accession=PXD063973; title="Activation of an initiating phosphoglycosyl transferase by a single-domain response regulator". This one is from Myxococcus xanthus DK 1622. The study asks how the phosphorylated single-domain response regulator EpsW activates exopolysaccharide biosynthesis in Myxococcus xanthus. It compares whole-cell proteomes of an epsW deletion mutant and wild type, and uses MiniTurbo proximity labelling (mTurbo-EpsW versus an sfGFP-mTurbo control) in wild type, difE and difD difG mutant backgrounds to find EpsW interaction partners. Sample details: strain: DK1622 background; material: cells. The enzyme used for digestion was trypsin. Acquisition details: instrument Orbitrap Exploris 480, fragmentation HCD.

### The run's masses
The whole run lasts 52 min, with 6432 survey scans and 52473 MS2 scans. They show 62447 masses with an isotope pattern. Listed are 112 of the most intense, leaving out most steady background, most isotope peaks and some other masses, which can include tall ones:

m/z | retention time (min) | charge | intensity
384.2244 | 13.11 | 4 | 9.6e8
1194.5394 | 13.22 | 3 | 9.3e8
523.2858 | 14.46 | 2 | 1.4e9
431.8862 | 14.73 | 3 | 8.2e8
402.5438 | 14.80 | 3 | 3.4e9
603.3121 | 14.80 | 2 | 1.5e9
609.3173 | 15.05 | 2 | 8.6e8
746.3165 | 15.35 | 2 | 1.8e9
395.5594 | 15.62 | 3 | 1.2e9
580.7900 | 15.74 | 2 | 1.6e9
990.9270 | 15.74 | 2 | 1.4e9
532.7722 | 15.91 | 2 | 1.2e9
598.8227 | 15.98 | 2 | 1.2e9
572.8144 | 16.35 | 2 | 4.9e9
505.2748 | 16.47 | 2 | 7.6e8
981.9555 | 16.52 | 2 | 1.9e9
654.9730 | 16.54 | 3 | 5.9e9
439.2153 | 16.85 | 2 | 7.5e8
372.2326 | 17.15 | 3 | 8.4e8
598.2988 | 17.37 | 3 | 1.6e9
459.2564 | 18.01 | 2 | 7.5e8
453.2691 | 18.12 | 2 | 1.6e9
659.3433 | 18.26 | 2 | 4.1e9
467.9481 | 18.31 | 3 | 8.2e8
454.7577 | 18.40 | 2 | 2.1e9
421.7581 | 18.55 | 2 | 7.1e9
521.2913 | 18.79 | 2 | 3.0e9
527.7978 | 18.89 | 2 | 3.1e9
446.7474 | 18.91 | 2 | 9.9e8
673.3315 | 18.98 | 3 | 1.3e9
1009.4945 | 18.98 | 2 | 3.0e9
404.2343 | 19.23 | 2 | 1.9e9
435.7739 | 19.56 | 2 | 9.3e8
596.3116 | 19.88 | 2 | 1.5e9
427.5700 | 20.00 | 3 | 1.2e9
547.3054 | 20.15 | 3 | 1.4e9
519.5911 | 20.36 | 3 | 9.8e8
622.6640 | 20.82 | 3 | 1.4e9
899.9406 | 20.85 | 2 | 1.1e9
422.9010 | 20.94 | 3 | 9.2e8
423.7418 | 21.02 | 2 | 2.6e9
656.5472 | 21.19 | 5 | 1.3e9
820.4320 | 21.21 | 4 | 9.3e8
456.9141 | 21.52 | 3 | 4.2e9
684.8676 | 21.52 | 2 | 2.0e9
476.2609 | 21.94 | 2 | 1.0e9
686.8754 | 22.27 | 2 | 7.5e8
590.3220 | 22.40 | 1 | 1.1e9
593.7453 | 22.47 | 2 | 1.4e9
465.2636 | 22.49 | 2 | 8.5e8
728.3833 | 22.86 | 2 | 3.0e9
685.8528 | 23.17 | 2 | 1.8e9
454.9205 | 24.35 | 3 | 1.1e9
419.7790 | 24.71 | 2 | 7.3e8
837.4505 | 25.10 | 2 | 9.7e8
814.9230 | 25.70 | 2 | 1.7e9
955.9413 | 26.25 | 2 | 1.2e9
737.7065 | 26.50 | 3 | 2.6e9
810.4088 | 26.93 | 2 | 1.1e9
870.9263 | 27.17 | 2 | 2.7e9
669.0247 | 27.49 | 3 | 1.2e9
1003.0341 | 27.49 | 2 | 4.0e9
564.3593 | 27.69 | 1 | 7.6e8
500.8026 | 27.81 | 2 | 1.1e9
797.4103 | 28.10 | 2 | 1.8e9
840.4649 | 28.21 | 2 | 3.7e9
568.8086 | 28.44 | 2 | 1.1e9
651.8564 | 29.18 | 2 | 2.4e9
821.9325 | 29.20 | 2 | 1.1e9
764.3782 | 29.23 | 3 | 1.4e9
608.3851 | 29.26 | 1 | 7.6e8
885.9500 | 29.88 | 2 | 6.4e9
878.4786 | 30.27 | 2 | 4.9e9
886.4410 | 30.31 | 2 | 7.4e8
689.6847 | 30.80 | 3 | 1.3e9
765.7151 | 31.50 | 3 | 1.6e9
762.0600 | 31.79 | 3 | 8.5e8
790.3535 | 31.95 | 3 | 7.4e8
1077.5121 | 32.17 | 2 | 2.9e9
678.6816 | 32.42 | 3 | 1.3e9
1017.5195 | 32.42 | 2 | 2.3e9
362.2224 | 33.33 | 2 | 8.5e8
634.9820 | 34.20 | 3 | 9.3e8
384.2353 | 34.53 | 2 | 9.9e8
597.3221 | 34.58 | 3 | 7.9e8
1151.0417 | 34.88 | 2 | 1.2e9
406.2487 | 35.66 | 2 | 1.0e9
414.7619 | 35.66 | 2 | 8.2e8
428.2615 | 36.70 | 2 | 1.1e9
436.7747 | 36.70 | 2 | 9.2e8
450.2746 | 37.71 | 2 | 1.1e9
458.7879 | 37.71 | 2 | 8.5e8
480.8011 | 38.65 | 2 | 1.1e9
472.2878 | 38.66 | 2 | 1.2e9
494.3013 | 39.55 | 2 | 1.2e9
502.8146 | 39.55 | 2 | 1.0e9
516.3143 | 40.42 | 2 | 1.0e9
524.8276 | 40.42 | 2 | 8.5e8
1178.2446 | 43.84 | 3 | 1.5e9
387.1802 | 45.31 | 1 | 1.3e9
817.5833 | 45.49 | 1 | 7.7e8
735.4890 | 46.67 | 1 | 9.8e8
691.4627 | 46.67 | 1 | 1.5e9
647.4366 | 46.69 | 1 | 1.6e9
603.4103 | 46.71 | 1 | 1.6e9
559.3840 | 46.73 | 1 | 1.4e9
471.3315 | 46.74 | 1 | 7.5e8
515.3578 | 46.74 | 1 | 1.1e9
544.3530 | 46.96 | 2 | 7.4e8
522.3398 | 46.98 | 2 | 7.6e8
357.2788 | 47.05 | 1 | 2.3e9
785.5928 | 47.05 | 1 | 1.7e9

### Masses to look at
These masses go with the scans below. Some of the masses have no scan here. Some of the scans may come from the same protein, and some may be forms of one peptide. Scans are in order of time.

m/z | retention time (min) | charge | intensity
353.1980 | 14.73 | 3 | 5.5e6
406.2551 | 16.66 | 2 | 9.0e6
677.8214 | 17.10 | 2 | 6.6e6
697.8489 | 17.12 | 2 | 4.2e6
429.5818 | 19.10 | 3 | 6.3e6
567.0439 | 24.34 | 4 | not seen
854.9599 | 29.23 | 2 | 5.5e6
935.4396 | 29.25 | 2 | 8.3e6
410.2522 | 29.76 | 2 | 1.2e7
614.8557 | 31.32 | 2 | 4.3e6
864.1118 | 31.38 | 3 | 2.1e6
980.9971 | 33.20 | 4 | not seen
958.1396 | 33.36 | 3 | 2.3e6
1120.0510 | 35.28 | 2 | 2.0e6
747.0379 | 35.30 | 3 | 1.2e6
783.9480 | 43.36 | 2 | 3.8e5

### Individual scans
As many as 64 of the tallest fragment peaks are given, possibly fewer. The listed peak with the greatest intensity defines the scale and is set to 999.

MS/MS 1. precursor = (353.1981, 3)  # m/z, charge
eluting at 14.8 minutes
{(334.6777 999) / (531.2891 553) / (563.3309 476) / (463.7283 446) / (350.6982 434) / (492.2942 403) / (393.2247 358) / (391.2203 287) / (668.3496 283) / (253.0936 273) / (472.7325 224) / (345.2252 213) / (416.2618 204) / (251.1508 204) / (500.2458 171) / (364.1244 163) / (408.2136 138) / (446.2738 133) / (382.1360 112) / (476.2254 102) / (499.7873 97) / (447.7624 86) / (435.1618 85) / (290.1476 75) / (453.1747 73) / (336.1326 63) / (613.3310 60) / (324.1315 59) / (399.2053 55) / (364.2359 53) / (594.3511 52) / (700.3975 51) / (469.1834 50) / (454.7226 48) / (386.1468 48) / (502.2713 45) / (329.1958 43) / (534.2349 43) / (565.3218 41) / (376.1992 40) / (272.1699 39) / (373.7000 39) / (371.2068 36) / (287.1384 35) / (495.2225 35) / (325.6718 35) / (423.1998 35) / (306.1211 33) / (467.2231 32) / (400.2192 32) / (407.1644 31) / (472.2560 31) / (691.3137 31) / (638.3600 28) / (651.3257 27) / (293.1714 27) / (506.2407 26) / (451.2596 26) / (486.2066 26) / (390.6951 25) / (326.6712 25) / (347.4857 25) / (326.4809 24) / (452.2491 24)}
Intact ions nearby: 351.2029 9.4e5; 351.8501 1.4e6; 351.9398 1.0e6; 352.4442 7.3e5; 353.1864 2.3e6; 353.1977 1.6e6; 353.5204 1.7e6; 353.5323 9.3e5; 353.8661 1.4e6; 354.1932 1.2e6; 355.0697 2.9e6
Fragment annotation:
| m/z | ion |
|---|---|
| 334.68 | y6^2 |
| 531.29 | y5 |
| 391.22 | y7^2 |
| 668.35 | y6 |
| 345.23 | y3 |
| 416.26 | y4 |
| 447.76 | y8^2 |
| 324.13 | internal HDA |
| 364.24 | internal IIH |
| 325.67 | y6-18^2 |
| 423.20 | internal HDAV |
| 651.33 | y6-17 |
Top candidate: YIIHDAVAR - 0.99
Source protein: Stress response protein (MXAN_5827, Q1D059)
Another precursor seems to contribute: LEDHAVFAR/3 at m/z 353.18, with y3 393.22, y4 492.29, b4 495.22, y5 563.33

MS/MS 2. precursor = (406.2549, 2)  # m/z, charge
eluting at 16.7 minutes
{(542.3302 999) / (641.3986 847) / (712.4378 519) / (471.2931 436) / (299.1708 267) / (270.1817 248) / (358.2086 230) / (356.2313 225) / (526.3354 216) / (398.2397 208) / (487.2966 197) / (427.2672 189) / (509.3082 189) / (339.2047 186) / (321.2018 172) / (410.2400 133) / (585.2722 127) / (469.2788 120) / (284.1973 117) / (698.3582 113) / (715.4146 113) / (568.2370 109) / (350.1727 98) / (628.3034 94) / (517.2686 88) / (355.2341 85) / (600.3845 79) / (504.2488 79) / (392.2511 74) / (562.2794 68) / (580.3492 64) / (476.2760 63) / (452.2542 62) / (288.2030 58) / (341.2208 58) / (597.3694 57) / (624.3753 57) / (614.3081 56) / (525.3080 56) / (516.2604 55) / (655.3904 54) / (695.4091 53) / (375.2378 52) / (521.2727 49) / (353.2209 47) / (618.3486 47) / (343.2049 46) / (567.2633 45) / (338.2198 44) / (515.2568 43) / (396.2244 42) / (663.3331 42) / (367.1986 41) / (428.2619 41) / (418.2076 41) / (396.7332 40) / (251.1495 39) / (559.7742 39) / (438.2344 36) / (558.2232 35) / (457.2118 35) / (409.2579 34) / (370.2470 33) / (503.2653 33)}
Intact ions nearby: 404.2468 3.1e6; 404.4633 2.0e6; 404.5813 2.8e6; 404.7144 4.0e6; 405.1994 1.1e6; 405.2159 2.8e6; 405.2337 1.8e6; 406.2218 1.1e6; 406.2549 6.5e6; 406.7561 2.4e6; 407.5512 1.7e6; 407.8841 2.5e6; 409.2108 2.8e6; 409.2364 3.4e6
Fragment annotation:
| m/z | ion |
|---|---|
| 542.33 | y5 |
| 641.40 | y6 |
| 712.44 | y7 |
| 471.29 | y4 |
| 299.17 | internal ALN |
| 270.18 | b3 |
| 358.21 | y3 |
| 356.23 | internal LNK |
| 398.24 | internal VALN |
| 427.27 | internal ALNK |
| 321.20 | y6^2 |
| 284.20 | internal VAL |
| 355.23 | internal AVAL |
| 341.22 | b4 |
| 624.38 | y6-17 |
| 525.31 | y5-17 |
| 695.41 | y7-17 |
Top candidate: VAVALNKP - 0.99
Source protein: Transcription antitermination protein NusB (nusB, Q1D350)

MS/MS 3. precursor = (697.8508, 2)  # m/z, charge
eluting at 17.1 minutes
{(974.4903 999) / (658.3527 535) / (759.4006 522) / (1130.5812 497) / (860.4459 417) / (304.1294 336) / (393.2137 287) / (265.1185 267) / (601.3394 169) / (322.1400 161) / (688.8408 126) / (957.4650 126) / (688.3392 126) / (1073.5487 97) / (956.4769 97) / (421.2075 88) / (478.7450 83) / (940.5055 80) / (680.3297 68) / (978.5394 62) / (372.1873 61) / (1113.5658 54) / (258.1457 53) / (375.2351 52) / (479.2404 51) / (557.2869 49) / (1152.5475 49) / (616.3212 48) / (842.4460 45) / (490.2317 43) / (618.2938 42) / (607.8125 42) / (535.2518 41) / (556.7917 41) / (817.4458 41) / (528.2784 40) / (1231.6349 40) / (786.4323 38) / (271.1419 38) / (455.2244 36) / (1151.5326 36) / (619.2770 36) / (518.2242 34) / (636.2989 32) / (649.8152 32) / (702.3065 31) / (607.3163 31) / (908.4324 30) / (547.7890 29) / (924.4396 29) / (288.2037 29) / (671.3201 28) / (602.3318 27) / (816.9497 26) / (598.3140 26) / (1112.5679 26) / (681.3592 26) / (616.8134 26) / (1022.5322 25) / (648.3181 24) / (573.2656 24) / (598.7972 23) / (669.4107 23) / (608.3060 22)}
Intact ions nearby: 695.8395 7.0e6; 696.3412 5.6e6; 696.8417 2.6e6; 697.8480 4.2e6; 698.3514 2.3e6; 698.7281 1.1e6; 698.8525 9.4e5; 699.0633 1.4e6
Fragment annotation:
| m/z | ion |
|---|---|
| 974.49 | y9 |
| 658.35 | y6 |
| 759.40 | y7 |
| 1130.58 | y11 |
| 860.45 | y8 |
| 304.13 | b3-18 |
| 393.21 | a4 |
| 265.12 | b2 |
| 322.14 | b3 |
| 688.84 | prec-18^2 |
| 957.47 | y9-17 |
| 956.48 | y9-18 |
| 421.21 | b4 |
| 478.75 | y9-18^2 |
| 372.19 | internal TGVN |
| 258.15 | internal TGV |
| 375.24 | y3 |
| 479.24 | y9-17^2 |
| 616.32 | y12^2 |
| 618.29 | b6-18 |
| 607.81 | y12-18^2 isotope |
| 535.25 | b5 |
| 556.79 | y11-18^2 |
| 528.28 | y10-18^2 |
| 1231.63 | y12 |
| 271.14 | internal GVN |
| 619.28 | b6-17 |
| 518.22 | b5-17 |
| 636.30 | b6 |
| 607.32 | y12-18^2 |
| 288.20 | y2 |
| 1112.57 | y11-18 |
| 608.31 | a6 |
Top candidate: YTGVNTTGPESLR - 0.99
Source protein: Stress response protein (MXAN_5827, Q1D059)

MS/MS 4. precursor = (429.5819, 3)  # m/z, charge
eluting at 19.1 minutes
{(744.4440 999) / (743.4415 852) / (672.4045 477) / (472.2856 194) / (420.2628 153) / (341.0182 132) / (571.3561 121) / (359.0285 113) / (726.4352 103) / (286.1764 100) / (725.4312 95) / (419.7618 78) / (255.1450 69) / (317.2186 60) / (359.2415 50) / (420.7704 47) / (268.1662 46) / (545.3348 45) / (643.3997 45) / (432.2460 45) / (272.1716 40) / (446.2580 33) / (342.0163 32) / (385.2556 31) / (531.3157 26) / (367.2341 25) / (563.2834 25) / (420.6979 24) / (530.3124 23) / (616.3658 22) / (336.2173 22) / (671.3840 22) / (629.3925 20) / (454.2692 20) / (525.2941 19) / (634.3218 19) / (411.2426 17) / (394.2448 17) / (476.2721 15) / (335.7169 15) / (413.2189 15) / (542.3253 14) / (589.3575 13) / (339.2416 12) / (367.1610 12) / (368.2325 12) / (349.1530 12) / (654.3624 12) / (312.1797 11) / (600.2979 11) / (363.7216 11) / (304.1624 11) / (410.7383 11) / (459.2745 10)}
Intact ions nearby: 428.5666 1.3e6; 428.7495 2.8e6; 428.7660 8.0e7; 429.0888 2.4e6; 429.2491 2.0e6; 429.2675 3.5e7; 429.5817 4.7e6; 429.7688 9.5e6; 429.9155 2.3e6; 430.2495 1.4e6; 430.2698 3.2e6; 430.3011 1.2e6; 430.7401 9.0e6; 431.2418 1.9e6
Fragment annotation:
| m/z | ion |
|---|---|
| 317.22 | y3 |
| 545.33 | y5 |
| 446.26 | y4 |
| 616.37 | y6 |
| 671.38 | b6 |
| 525.29 | b5-17 |
| 542.33 | b5 |
Top candidate: KVSINEAVELGK - 0.55
Source protein: Transcription antitermination protein NusB (nusB, Q1D350), if the peptide is right

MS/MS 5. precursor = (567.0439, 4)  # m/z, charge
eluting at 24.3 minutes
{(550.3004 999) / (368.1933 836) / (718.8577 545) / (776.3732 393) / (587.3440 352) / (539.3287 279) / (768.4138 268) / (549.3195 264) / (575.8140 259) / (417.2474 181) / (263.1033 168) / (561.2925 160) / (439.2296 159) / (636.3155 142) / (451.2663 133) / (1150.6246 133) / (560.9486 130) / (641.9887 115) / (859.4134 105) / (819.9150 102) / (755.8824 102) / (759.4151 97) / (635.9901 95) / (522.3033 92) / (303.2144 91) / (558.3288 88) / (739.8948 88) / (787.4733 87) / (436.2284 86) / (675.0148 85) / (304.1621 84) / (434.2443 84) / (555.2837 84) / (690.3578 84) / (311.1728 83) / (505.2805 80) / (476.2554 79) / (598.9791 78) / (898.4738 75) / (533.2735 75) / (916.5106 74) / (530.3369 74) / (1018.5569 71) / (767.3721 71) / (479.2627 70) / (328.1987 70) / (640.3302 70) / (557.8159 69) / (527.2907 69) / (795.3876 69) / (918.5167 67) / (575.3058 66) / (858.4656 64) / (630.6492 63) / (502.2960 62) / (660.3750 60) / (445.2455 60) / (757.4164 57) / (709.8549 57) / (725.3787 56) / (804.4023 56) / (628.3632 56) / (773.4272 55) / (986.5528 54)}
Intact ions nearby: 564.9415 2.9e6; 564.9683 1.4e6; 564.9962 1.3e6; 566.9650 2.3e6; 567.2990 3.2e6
Fragment annotation:
| m/z | ion |
|---|---|
| 417.25 | y3 |
| 641.99 | y16^3 |
| 859.41 | b15-18^2 |
| 819.92 | y13^2 |
| 755.88 | y12^2 |
| 675.01 | y17^3 |
| 304.16 | y2 |
| 598.98 | y15^3 |
| 530.34 | y4 |
| 795.39 | b14-18^2 |
| 804.40 | b14^2 |
| 773.43 | y6 |
Top candidate: ELVEGVQSHRDEIDQLIER - 0.90
Source protein: Transcription antitermination protein NusB (nusB, Q1D350)

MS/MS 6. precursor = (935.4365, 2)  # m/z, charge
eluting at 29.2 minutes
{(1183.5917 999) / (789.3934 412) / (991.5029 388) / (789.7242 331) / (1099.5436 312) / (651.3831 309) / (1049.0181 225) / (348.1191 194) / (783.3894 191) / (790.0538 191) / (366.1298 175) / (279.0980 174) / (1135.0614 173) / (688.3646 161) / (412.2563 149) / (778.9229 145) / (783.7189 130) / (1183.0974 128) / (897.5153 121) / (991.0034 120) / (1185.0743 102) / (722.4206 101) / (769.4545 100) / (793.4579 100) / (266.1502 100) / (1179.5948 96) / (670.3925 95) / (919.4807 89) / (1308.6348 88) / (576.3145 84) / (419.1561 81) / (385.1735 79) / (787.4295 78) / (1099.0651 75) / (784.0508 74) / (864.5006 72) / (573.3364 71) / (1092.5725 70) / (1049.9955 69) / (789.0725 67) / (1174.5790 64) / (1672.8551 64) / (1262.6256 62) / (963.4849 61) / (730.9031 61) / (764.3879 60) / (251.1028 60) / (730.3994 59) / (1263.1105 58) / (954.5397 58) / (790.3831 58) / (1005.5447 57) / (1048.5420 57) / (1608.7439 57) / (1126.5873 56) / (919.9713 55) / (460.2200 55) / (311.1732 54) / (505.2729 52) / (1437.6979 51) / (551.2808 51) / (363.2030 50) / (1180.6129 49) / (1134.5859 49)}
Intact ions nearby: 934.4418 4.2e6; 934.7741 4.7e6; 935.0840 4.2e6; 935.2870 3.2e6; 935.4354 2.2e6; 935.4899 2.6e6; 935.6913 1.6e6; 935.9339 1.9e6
Fragment annotation:
| m/z | ion |
|---|---|
| 688.36 | y6 |
| 1179.59 | y11 |
| 1308.63 | y12 |
| 787.43 | y7 |
| 573.34 | y5 |
| 1092.57 | y10 |
| 1005.54 | y9 |
| 1608.74 | y15 |
| 1437.70 | y13 |
Top candidate: NFGNEESSAFVN[+0.9840]GLLDR - 0.90
Source protein: Transcription antitermination protein NusB (nusB, Q1D350)

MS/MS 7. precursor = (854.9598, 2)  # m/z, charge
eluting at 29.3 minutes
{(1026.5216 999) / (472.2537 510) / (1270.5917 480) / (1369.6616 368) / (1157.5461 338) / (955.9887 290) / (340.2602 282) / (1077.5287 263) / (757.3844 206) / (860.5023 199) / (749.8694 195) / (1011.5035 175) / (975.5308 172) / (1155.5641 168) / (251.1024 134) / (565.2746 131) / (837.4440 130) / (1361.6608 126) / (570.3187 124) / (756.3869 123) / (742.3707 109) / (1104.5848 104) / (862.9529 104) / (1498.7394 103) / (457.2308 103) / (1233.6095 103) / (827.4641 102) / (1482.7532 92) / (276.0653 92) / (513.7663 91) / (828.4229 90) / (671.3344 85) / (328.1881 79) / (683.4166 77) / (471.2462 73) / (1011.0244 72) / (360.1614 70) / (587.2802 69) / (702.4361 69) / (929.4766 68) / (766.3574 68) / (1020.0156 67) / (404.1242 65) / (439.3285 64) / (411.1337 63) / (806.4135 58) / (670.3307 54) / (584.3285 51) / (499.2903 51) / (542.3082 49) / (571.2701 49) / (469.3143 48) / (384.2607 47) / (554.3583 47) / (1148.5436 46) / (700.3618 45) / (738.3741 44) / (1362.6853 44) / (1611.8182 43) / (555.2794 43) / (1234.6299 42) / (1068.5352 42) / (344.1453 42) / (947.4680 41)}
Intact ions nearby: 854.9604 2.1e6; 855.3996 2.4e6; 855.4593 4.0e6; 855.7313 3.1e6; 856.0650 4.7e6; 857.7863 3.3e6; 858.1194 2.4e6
Fragment annotation:
| m/z | ion |
|---|---|
| 1026.52 | y10 |
| 472.25 | y4 |
| 1270.59 | y12 |
| 1369.66 | y13 |
| 340.26 | b3 |
| 757.38 | y7 |
| 1155.56 | y11 |
| 457.23 | internal IVDE |
| 1482.75 | y14 |
| 513.77 | y10^2 |
| 828.42 | y8 |
| 328.19 | internal IVD |
| 587.28 | y5 |
| 929.48 | y9 |
| 439.33 | b4 |
| 554.36 | b5 |
| 700.36 | y6 |
| 555.28 | internal PTAGLD |
| 344.15 | internal VDE |
Top candidate: LLIVDEPTAGLDPAER - 0.99
Source protein: Multidrug ABC transporter ATP-binding protein (A0A1P8VQ76)

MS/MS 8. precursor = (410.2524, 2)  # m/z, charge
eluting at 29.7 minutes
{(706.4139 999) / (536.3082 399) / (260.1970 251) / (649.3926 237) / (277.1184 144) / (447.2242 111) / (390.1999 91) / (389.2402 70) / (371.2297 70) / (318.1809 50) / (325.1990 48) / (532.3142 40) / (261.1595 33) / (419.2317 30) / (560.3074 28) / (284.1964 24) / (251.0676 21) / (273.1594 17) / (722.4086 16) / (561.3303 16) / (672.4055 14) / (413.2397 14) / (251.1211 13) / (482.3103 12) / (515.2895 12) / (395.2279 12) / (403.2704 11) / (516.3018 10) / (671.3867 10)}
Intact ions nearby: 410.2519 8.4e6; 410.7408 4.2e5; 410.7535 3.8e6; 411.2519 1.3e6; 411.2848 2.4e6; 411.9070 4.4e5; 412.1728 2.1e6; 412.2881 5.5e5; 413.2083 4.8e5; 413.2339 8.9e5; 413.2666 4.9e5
Fragment annotation:
| m/z | ion |
|---|---|
| 706.41 | y6 |
| 536.31 | y4 |
| 260.20 | y2 |
| 649.39 | y5 |
| 277.12 | internal FE |
| 447.22 | internal GIFE |
| 390.20 | internal IFE |
| 389.24 | y3 |
| 371.23 | y3-18 |
| 318.18 | internal GIF |
| 325.20 | y5^2 |
| 532.31 | a5 |
| 261.16 | internal IF |
| 560.31 | b5 |
| 284.20 | b3 |
Top candidate: LGIFELK - 0.99
Source protein: Transcription antitermination protein NusB (nusB, Q1D350)

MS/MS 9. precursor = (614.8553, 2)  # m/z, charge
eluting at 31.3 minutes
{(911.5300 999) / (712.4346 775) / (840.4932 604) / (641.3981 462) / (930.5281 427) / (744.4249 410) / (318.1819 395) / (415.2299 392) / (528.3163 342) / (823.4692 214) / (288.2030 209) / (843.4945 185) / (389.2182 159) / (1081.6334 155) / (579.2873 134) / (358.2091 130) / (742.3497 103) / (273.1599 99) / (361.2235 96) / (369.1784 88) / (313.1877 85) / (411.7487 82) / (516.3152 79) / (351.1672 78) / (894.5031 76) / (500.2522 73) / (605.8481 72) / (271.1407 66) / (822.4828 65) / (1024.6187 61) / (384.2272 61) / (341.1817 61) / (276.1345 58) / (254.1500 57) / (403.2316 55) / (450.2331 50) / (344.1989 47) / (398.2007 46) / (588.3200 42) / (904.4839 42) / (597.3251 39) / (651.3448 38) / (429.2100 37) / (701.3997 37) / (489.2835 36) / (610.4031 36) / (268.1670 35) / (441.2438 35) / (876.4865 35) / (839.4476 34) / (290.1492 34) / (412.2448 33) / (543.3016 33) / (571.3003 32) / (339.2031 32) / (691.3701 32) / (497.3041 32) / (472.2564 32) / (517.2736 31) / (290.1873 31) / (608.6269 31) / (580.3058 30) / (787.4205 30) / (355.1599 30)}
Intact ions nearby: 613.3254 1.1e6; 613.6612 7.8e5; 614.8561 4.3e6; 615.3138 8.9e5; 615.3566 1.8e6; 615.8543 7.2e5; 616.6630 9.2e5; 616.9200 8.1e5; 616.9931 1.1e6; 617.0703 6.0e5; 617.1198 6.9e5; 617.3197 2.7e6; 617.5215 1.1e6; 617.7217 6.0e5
Fragment annotation:
| m/z | ion |
|---|---|
| 911.53 | y9 |
| 712.43 | y7 |
| 840.49 | y8 |
| 641.40 | y6 |
| 318.18 | b3 |
| 415.23 | y4 |
| 528.32 | y5 |
| 823.47 | y8-17 |
| 389.22 | b4 |
| 1081.63 | y11 |
| 358.21 | y3 |
| 361.22 | a4 |
| 313.19 | internal IAQ |
| 894.50 | y9-17 |
| 500.25 | b5-17 |
| 605.85 | prec-18^2 |
| 271.14 | internal AQA |
| 1024.62 | y10 |
| 384.23 | internal IAQA |
| 341.18 | y3-17 |
| 398.20 | y4-17 |
| 588.32 | b6 |
| 701.40 | b7 |
| 489.28 | a5 |
| 517.27 | b5 |
| 290.19 | a3 |
Top candidate: FGIAQALLGNPK - 0.99
Source protein: Multidrug ABC transporter ATP-binding protein (A0A1P8VQ76)
Another precursor seems to contribute: EGISVEVLDLR/2 at m/z 615.34, with y2 288.20, y3 403.23, y4 516.32, y6 744.42, y7 843.49, y8 930.53

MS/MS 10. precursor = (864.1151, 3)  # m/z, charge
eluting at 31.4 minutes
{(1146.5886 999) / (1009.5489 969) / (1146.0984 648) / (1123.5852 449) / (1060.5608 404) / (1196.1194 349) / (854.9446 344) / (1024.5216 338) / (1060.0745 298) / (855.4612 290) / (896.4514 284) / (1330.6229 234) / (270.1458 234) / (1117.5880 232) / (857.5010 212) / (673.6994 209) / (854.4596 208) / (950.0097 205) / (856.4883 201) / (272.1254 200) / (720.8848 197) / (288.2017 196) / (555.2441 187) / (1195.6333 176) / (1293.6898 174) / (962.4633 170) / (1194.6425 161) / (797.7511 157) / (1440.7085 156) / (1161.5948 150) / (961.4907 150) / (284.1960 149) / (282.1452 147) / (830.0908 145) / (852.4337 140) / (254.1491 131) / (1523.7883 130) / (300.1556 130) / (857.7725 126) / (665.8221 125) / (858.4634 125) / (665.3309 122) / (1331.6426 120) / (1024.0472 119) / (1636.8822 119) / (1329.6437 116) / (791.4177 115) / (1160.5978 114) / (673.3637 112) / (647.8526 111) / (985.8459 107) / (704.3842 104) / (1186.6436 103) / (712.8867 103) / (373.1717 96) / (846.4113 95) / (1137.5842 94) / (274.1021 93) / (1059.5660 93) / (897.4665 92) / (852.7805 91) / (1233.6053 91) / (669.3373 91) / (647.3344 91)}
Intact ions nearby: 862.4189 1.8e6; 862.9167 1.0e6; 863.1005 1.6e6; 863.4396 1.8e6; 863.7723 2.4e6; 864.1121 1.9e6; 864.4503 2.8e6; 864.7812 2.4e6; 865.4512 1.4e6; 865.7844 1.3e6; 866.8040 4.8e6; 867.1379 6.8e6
Fragment annotation:
| m/z | ion |
|---|---|
| 1009.55 | y19^2 |
| 1146.10 | y22^2 |
| 1060.07 | y20^2 |
| 1117.59 | y21^2 |
| 854.46 | y16^2 |
| 272.13 | internal VGD |
| 555.24 | b6-18 |
| 1195.63 | y23^2 |
| 1194.64 | y11 |
| 284.20 | internal VAL |
| 282.15 | b3-18 |
| 300.16 | b3 |
| 1636.88 | y15 |
| 373.17 | internal VGDT |
| 1137.58 | y22-17^2 |
| 274.10 | internal GDT |
Top candidate: EAVGDTPNVALSEIADKDAIYASIK - 0.90
Source protein: Stress response protein (MXAN_5827, Q1D059)

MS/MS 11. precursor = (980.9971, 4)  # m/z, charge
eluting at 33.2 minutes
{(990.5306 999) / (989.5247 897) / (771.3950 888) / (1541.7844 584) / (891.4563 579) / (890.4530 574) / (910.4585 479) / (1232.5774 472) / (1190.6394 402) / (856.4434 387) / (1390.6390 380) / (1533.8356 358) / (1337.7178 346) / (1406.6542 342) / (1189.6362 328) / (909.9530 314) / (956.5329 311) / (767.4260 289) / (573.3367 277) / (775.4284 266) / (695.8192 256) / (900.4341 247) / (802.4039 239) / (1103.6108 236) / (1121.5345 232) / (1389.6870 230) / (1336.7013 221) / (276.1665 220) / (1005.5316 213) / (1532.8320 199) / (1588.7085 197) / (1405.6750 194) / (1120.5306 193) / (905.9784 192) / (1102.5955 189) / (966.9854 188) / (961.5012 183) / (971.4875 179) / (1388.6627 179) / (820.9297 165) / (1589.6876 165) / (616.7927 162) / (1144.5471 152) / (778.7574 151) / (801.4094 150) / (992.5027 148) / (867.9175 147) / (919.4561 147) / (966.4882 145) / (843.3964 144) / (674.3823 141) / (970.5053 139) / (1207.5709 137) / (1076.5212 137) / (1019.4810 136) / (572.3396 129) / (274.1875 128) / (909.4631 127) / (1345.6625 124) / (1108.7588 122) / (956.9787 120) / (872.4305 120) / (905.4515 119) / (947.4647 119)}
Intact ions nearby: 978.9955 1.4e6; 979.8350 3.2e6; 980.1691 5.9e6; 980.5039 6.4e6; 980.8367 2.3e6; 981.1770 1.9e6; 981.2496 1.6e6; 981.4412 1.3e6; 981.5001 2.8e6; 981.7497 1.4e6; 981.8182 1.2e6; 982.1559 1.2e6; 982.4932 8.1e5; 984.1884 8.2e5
Fragment annotation:
| m/z | ion |
|---|---|
| 771.40 | y14^2 |
| 1541.78 | y14 |
| 1232.58 | y11 |
| 856.44 | y16^2 |
| 1336.70 | b27-17^2 |
| 1005.53 | y19^2 |
| 1588.71 | b16 |
| 905.98 | y17^2 |
| 961.50 | y18-17^2 |
| 971.49 | b9 |
| 820.93 | y15^2 |
| 616.79 | y11^2 |
| 1345.66 | y12 |
| 947.46 | b19-18^2 |
Top candidate: VAGC[+57.0215]TVHFVDAGTDTGPIIAQVAVPVLPDDDEKALSSR - 0.90
Source protein: Phosphoribosylglycinamide formyltransferase (purN, Q1D8V6)

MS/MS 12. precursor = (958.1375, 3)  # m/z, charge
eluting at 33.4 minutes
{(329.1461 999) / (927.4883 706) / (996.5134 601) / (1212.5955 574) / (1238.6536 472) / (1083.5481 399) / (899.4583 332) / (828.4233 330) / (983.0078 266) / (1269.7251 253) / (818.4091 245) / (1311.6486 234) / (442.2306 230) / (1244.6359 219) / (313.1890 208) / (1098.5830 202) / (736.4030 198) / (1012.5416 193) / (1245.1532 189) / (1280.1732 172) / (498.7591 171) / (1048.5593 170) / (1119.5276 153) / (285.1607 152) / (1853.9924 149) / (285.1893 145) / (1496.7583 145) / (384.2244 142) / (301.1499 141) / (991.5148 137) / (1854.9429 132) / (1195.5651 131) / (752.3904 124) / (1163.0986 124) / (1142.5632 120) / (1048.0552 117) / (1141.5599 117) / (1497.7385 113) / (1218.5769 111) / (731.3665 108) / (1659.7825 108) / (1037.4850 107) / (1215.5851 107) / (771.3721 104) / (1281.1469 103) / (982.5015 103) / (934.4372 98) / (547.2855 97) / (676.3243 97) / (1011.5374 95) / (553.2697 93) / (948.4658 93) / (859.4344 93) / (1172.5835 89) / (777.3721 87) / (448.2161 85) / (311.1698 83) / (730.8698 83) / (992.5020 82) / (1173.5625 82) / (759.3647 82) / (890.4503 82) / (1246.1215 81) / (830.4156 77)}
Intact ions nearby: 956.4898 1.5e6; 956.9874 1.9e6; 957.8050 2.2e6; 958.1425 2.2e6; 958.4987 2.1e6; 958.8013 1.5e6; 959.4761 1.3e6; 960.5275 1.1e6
Fragment annotation:
| m/z | ion |
|---|---|
| 329.15 | b3 |
| 996.51 | y9 |
| 1212.60 | b11 |
| 1083.55 | y10 |
| 899.46 | y8 |
| 1311.65 | y12 |
| 442.23 | b4 |
| 736.40 | y7 |
| 498.76 | y9^2 |
| 1496.76 | y14 |
| 301.15 | a3 |
| 1195.57 | b11-17 |
| 752.39 | b7 |
| 1142.56 | b10 isotope |
| 1141.56 | b10 |
| 1659.78 | b15 |
| 1215.59 | y22^2 |
| 553.27 | internal PNVNQ |
| 448.22 | internal YGQV |
| 311.17 | internal PNV |
| 830.42 | y15^2 |
Top candidate: NDVLPNVNQFAYGQVESPYGSGQFIK picked at isotope +1 - 0.90
Source protein: Stress response protein (MXAN_5827, Q1D059)

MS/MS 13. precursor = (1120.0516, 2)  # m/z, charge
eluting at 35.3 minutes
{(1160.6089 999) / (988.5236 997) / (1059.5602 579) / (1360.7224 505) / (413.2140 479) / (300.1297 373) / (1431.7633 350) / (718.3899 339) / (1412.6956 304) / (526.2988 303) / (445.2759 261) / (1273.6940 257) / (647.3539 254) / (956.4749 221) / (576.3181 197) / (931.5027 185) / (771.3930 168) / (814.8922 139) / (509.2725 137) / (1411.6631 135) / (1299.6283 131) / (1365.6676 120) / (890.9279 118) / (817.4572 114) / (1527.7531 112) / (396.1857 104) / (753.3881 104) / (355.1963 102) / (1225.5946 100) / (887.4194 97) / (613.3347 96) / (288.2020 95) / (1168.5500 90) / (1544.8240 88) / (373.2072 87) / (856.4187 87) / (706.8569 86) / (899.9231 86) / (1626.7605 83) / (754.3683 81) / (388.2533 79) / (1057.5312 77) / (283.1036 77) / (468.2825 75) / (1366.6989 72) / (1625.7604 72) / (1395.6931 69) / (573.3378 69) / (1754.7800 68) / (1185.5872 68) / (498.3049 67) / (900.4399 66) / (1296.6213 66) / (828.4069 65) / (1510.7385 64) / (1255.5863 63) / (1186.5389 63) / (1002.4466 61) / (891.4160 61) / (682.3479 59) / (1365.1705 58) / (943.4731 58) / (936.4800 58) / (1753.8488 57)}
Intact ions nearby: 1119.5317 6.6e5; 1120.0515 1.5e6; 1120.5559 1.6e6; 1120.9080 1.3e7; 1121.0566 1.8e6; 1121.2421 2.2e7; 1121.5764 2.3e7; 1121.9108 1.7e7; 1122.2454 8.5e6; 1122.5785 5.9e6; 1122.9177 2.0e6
Fragment annotation:
| m/z | ion |
|---|---|
| 1411.66 | y13 |
| 355.20 | b4-18 |
| 1225.59 | y11 |
| 288.20 | y2 |
| 1168.55 | y10 |
| 373.21 | b4 |
| 1626.76 | y15 isotope |
| 468.28 | b5-18 |
| 1625.76 | y15 |
| 573.34 | y5 |
| 498.30 | y4-18 |
| 1296.62 | y12 |
| 1510.74 | y14 |
| 943.47 | b9 |
| 936.48 | y8 |
Top candidate: SIATLQDVDAGTMTFDGIDLR - 0.90
Source protein: Multidrug ABC transporter ATP-binding protein (A0A1P8VQ76)

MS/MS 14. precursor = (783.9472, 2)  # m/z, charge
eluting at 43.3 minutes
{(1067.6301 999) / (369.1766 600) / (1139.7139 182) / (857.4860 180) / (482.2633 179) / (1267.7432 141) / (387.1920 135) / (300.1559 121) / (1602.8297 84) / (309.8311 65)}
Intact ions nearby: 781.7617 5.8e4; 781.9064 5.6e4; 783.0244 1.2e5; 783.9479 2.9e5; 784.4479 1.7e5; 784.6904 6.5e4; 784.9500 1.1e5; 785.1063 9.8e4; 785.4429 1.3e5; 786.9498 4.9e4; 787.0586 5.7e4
Fragment annotation:
| m/z | ion |
|---|---|
| 1067.63 | b10 |
| 369.18 | b4-18 |
| 857.49 | y7 |
| 482.26 | b5-18 |
| 1267.74 | y11 |
| 387.19 | b4 |
| 300.16 | b3 |
Top candidate: DAISIPIPFIDIPR - 0.90
Source protein: Stress response protein (MXAN_5827, Q1D059)

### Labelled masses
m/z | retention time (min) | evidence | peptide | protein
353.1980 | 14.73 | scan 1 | YIIHDAVAR | Stress response protein (Q1D059)
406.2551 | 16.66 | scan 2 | VAVALNKP | nusB
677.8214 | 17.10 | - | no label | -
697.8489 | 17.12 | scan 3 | YTGVNTTGPESLR | Stress response protein (Q1D059)
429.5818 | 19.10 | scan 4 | KVSINEAVELGK (uncertain) | nusB, if the peptide is right
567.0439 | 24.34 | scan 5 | ELVEGVQSHRDEIDQLIER | nusB
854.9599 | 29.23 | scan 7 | LLIVDEPTAGLDPAER | Multidrug ABC transporter ATP-binding protein (A0A1P8VQ76)
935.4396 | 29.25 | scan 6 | NFGNEESSAFVN[+0.9840]GLLDR | nusB
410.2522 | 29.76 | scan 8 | LGIFELK | nusB
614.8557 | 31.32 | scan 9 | FGIAQALLGNPK | Multidrug ABC transporter ATP-binding protein (A0A1P8VQ76)
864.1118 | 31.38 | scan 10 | EAVGDTPNVALSEIADKDAIYASIK | Stress response protein (Q1D059)
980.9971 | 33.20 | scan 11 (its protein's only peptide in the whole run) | VAGC[+57.0215]TVHFVDAGTDTGPIIAQVAVPVLPDDDEKALSSR | purN (rests on one peptide)
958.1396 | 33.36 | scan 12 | NDVLPNVNQFAYGQVESPYGSGQFIK picked at isotope +1 | Stress response protein (Q1D059)
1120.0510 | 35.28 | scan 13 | SIATLQDVDAGTMTFDGIDLR | Multidrug ABC transporter ATP-binding protein (A0A1P8VQ76)
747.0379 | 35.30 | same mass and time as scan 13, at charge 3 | SIATLQDVDAGTMTFDGIDLR | Multidrug ABC transporter ATP-binding protein (A0A1P8VQ76)
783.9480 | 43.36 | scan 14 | DAISIPIPFIDIPR | Stress response protein (Q1D059)

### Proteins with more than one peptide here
- Scans 1, 3, 10, 12 and 14: 5 peptides of Stress response protein (MXAN_5827, Q1D059). These scans cover residues 40-53, 134-146, 236-244, 309-334 and 338-362 of its 369 residues.
- Scans 2, 5, 6 and 8: 4 peptides of Transcription antitermination protein NusB (nusB, Q1D350). These scans cover residues 52-70, 90-96 and 116-140 of its 140 residues. Scan 4 may belong here too.
- Scans 7, 9 and 13: 3 peptides of Multidrug ABC transporter ATP-binding protein (A0A1P8VQ76). These scans cover residues 67-87 and 163-190 of its 313 residues.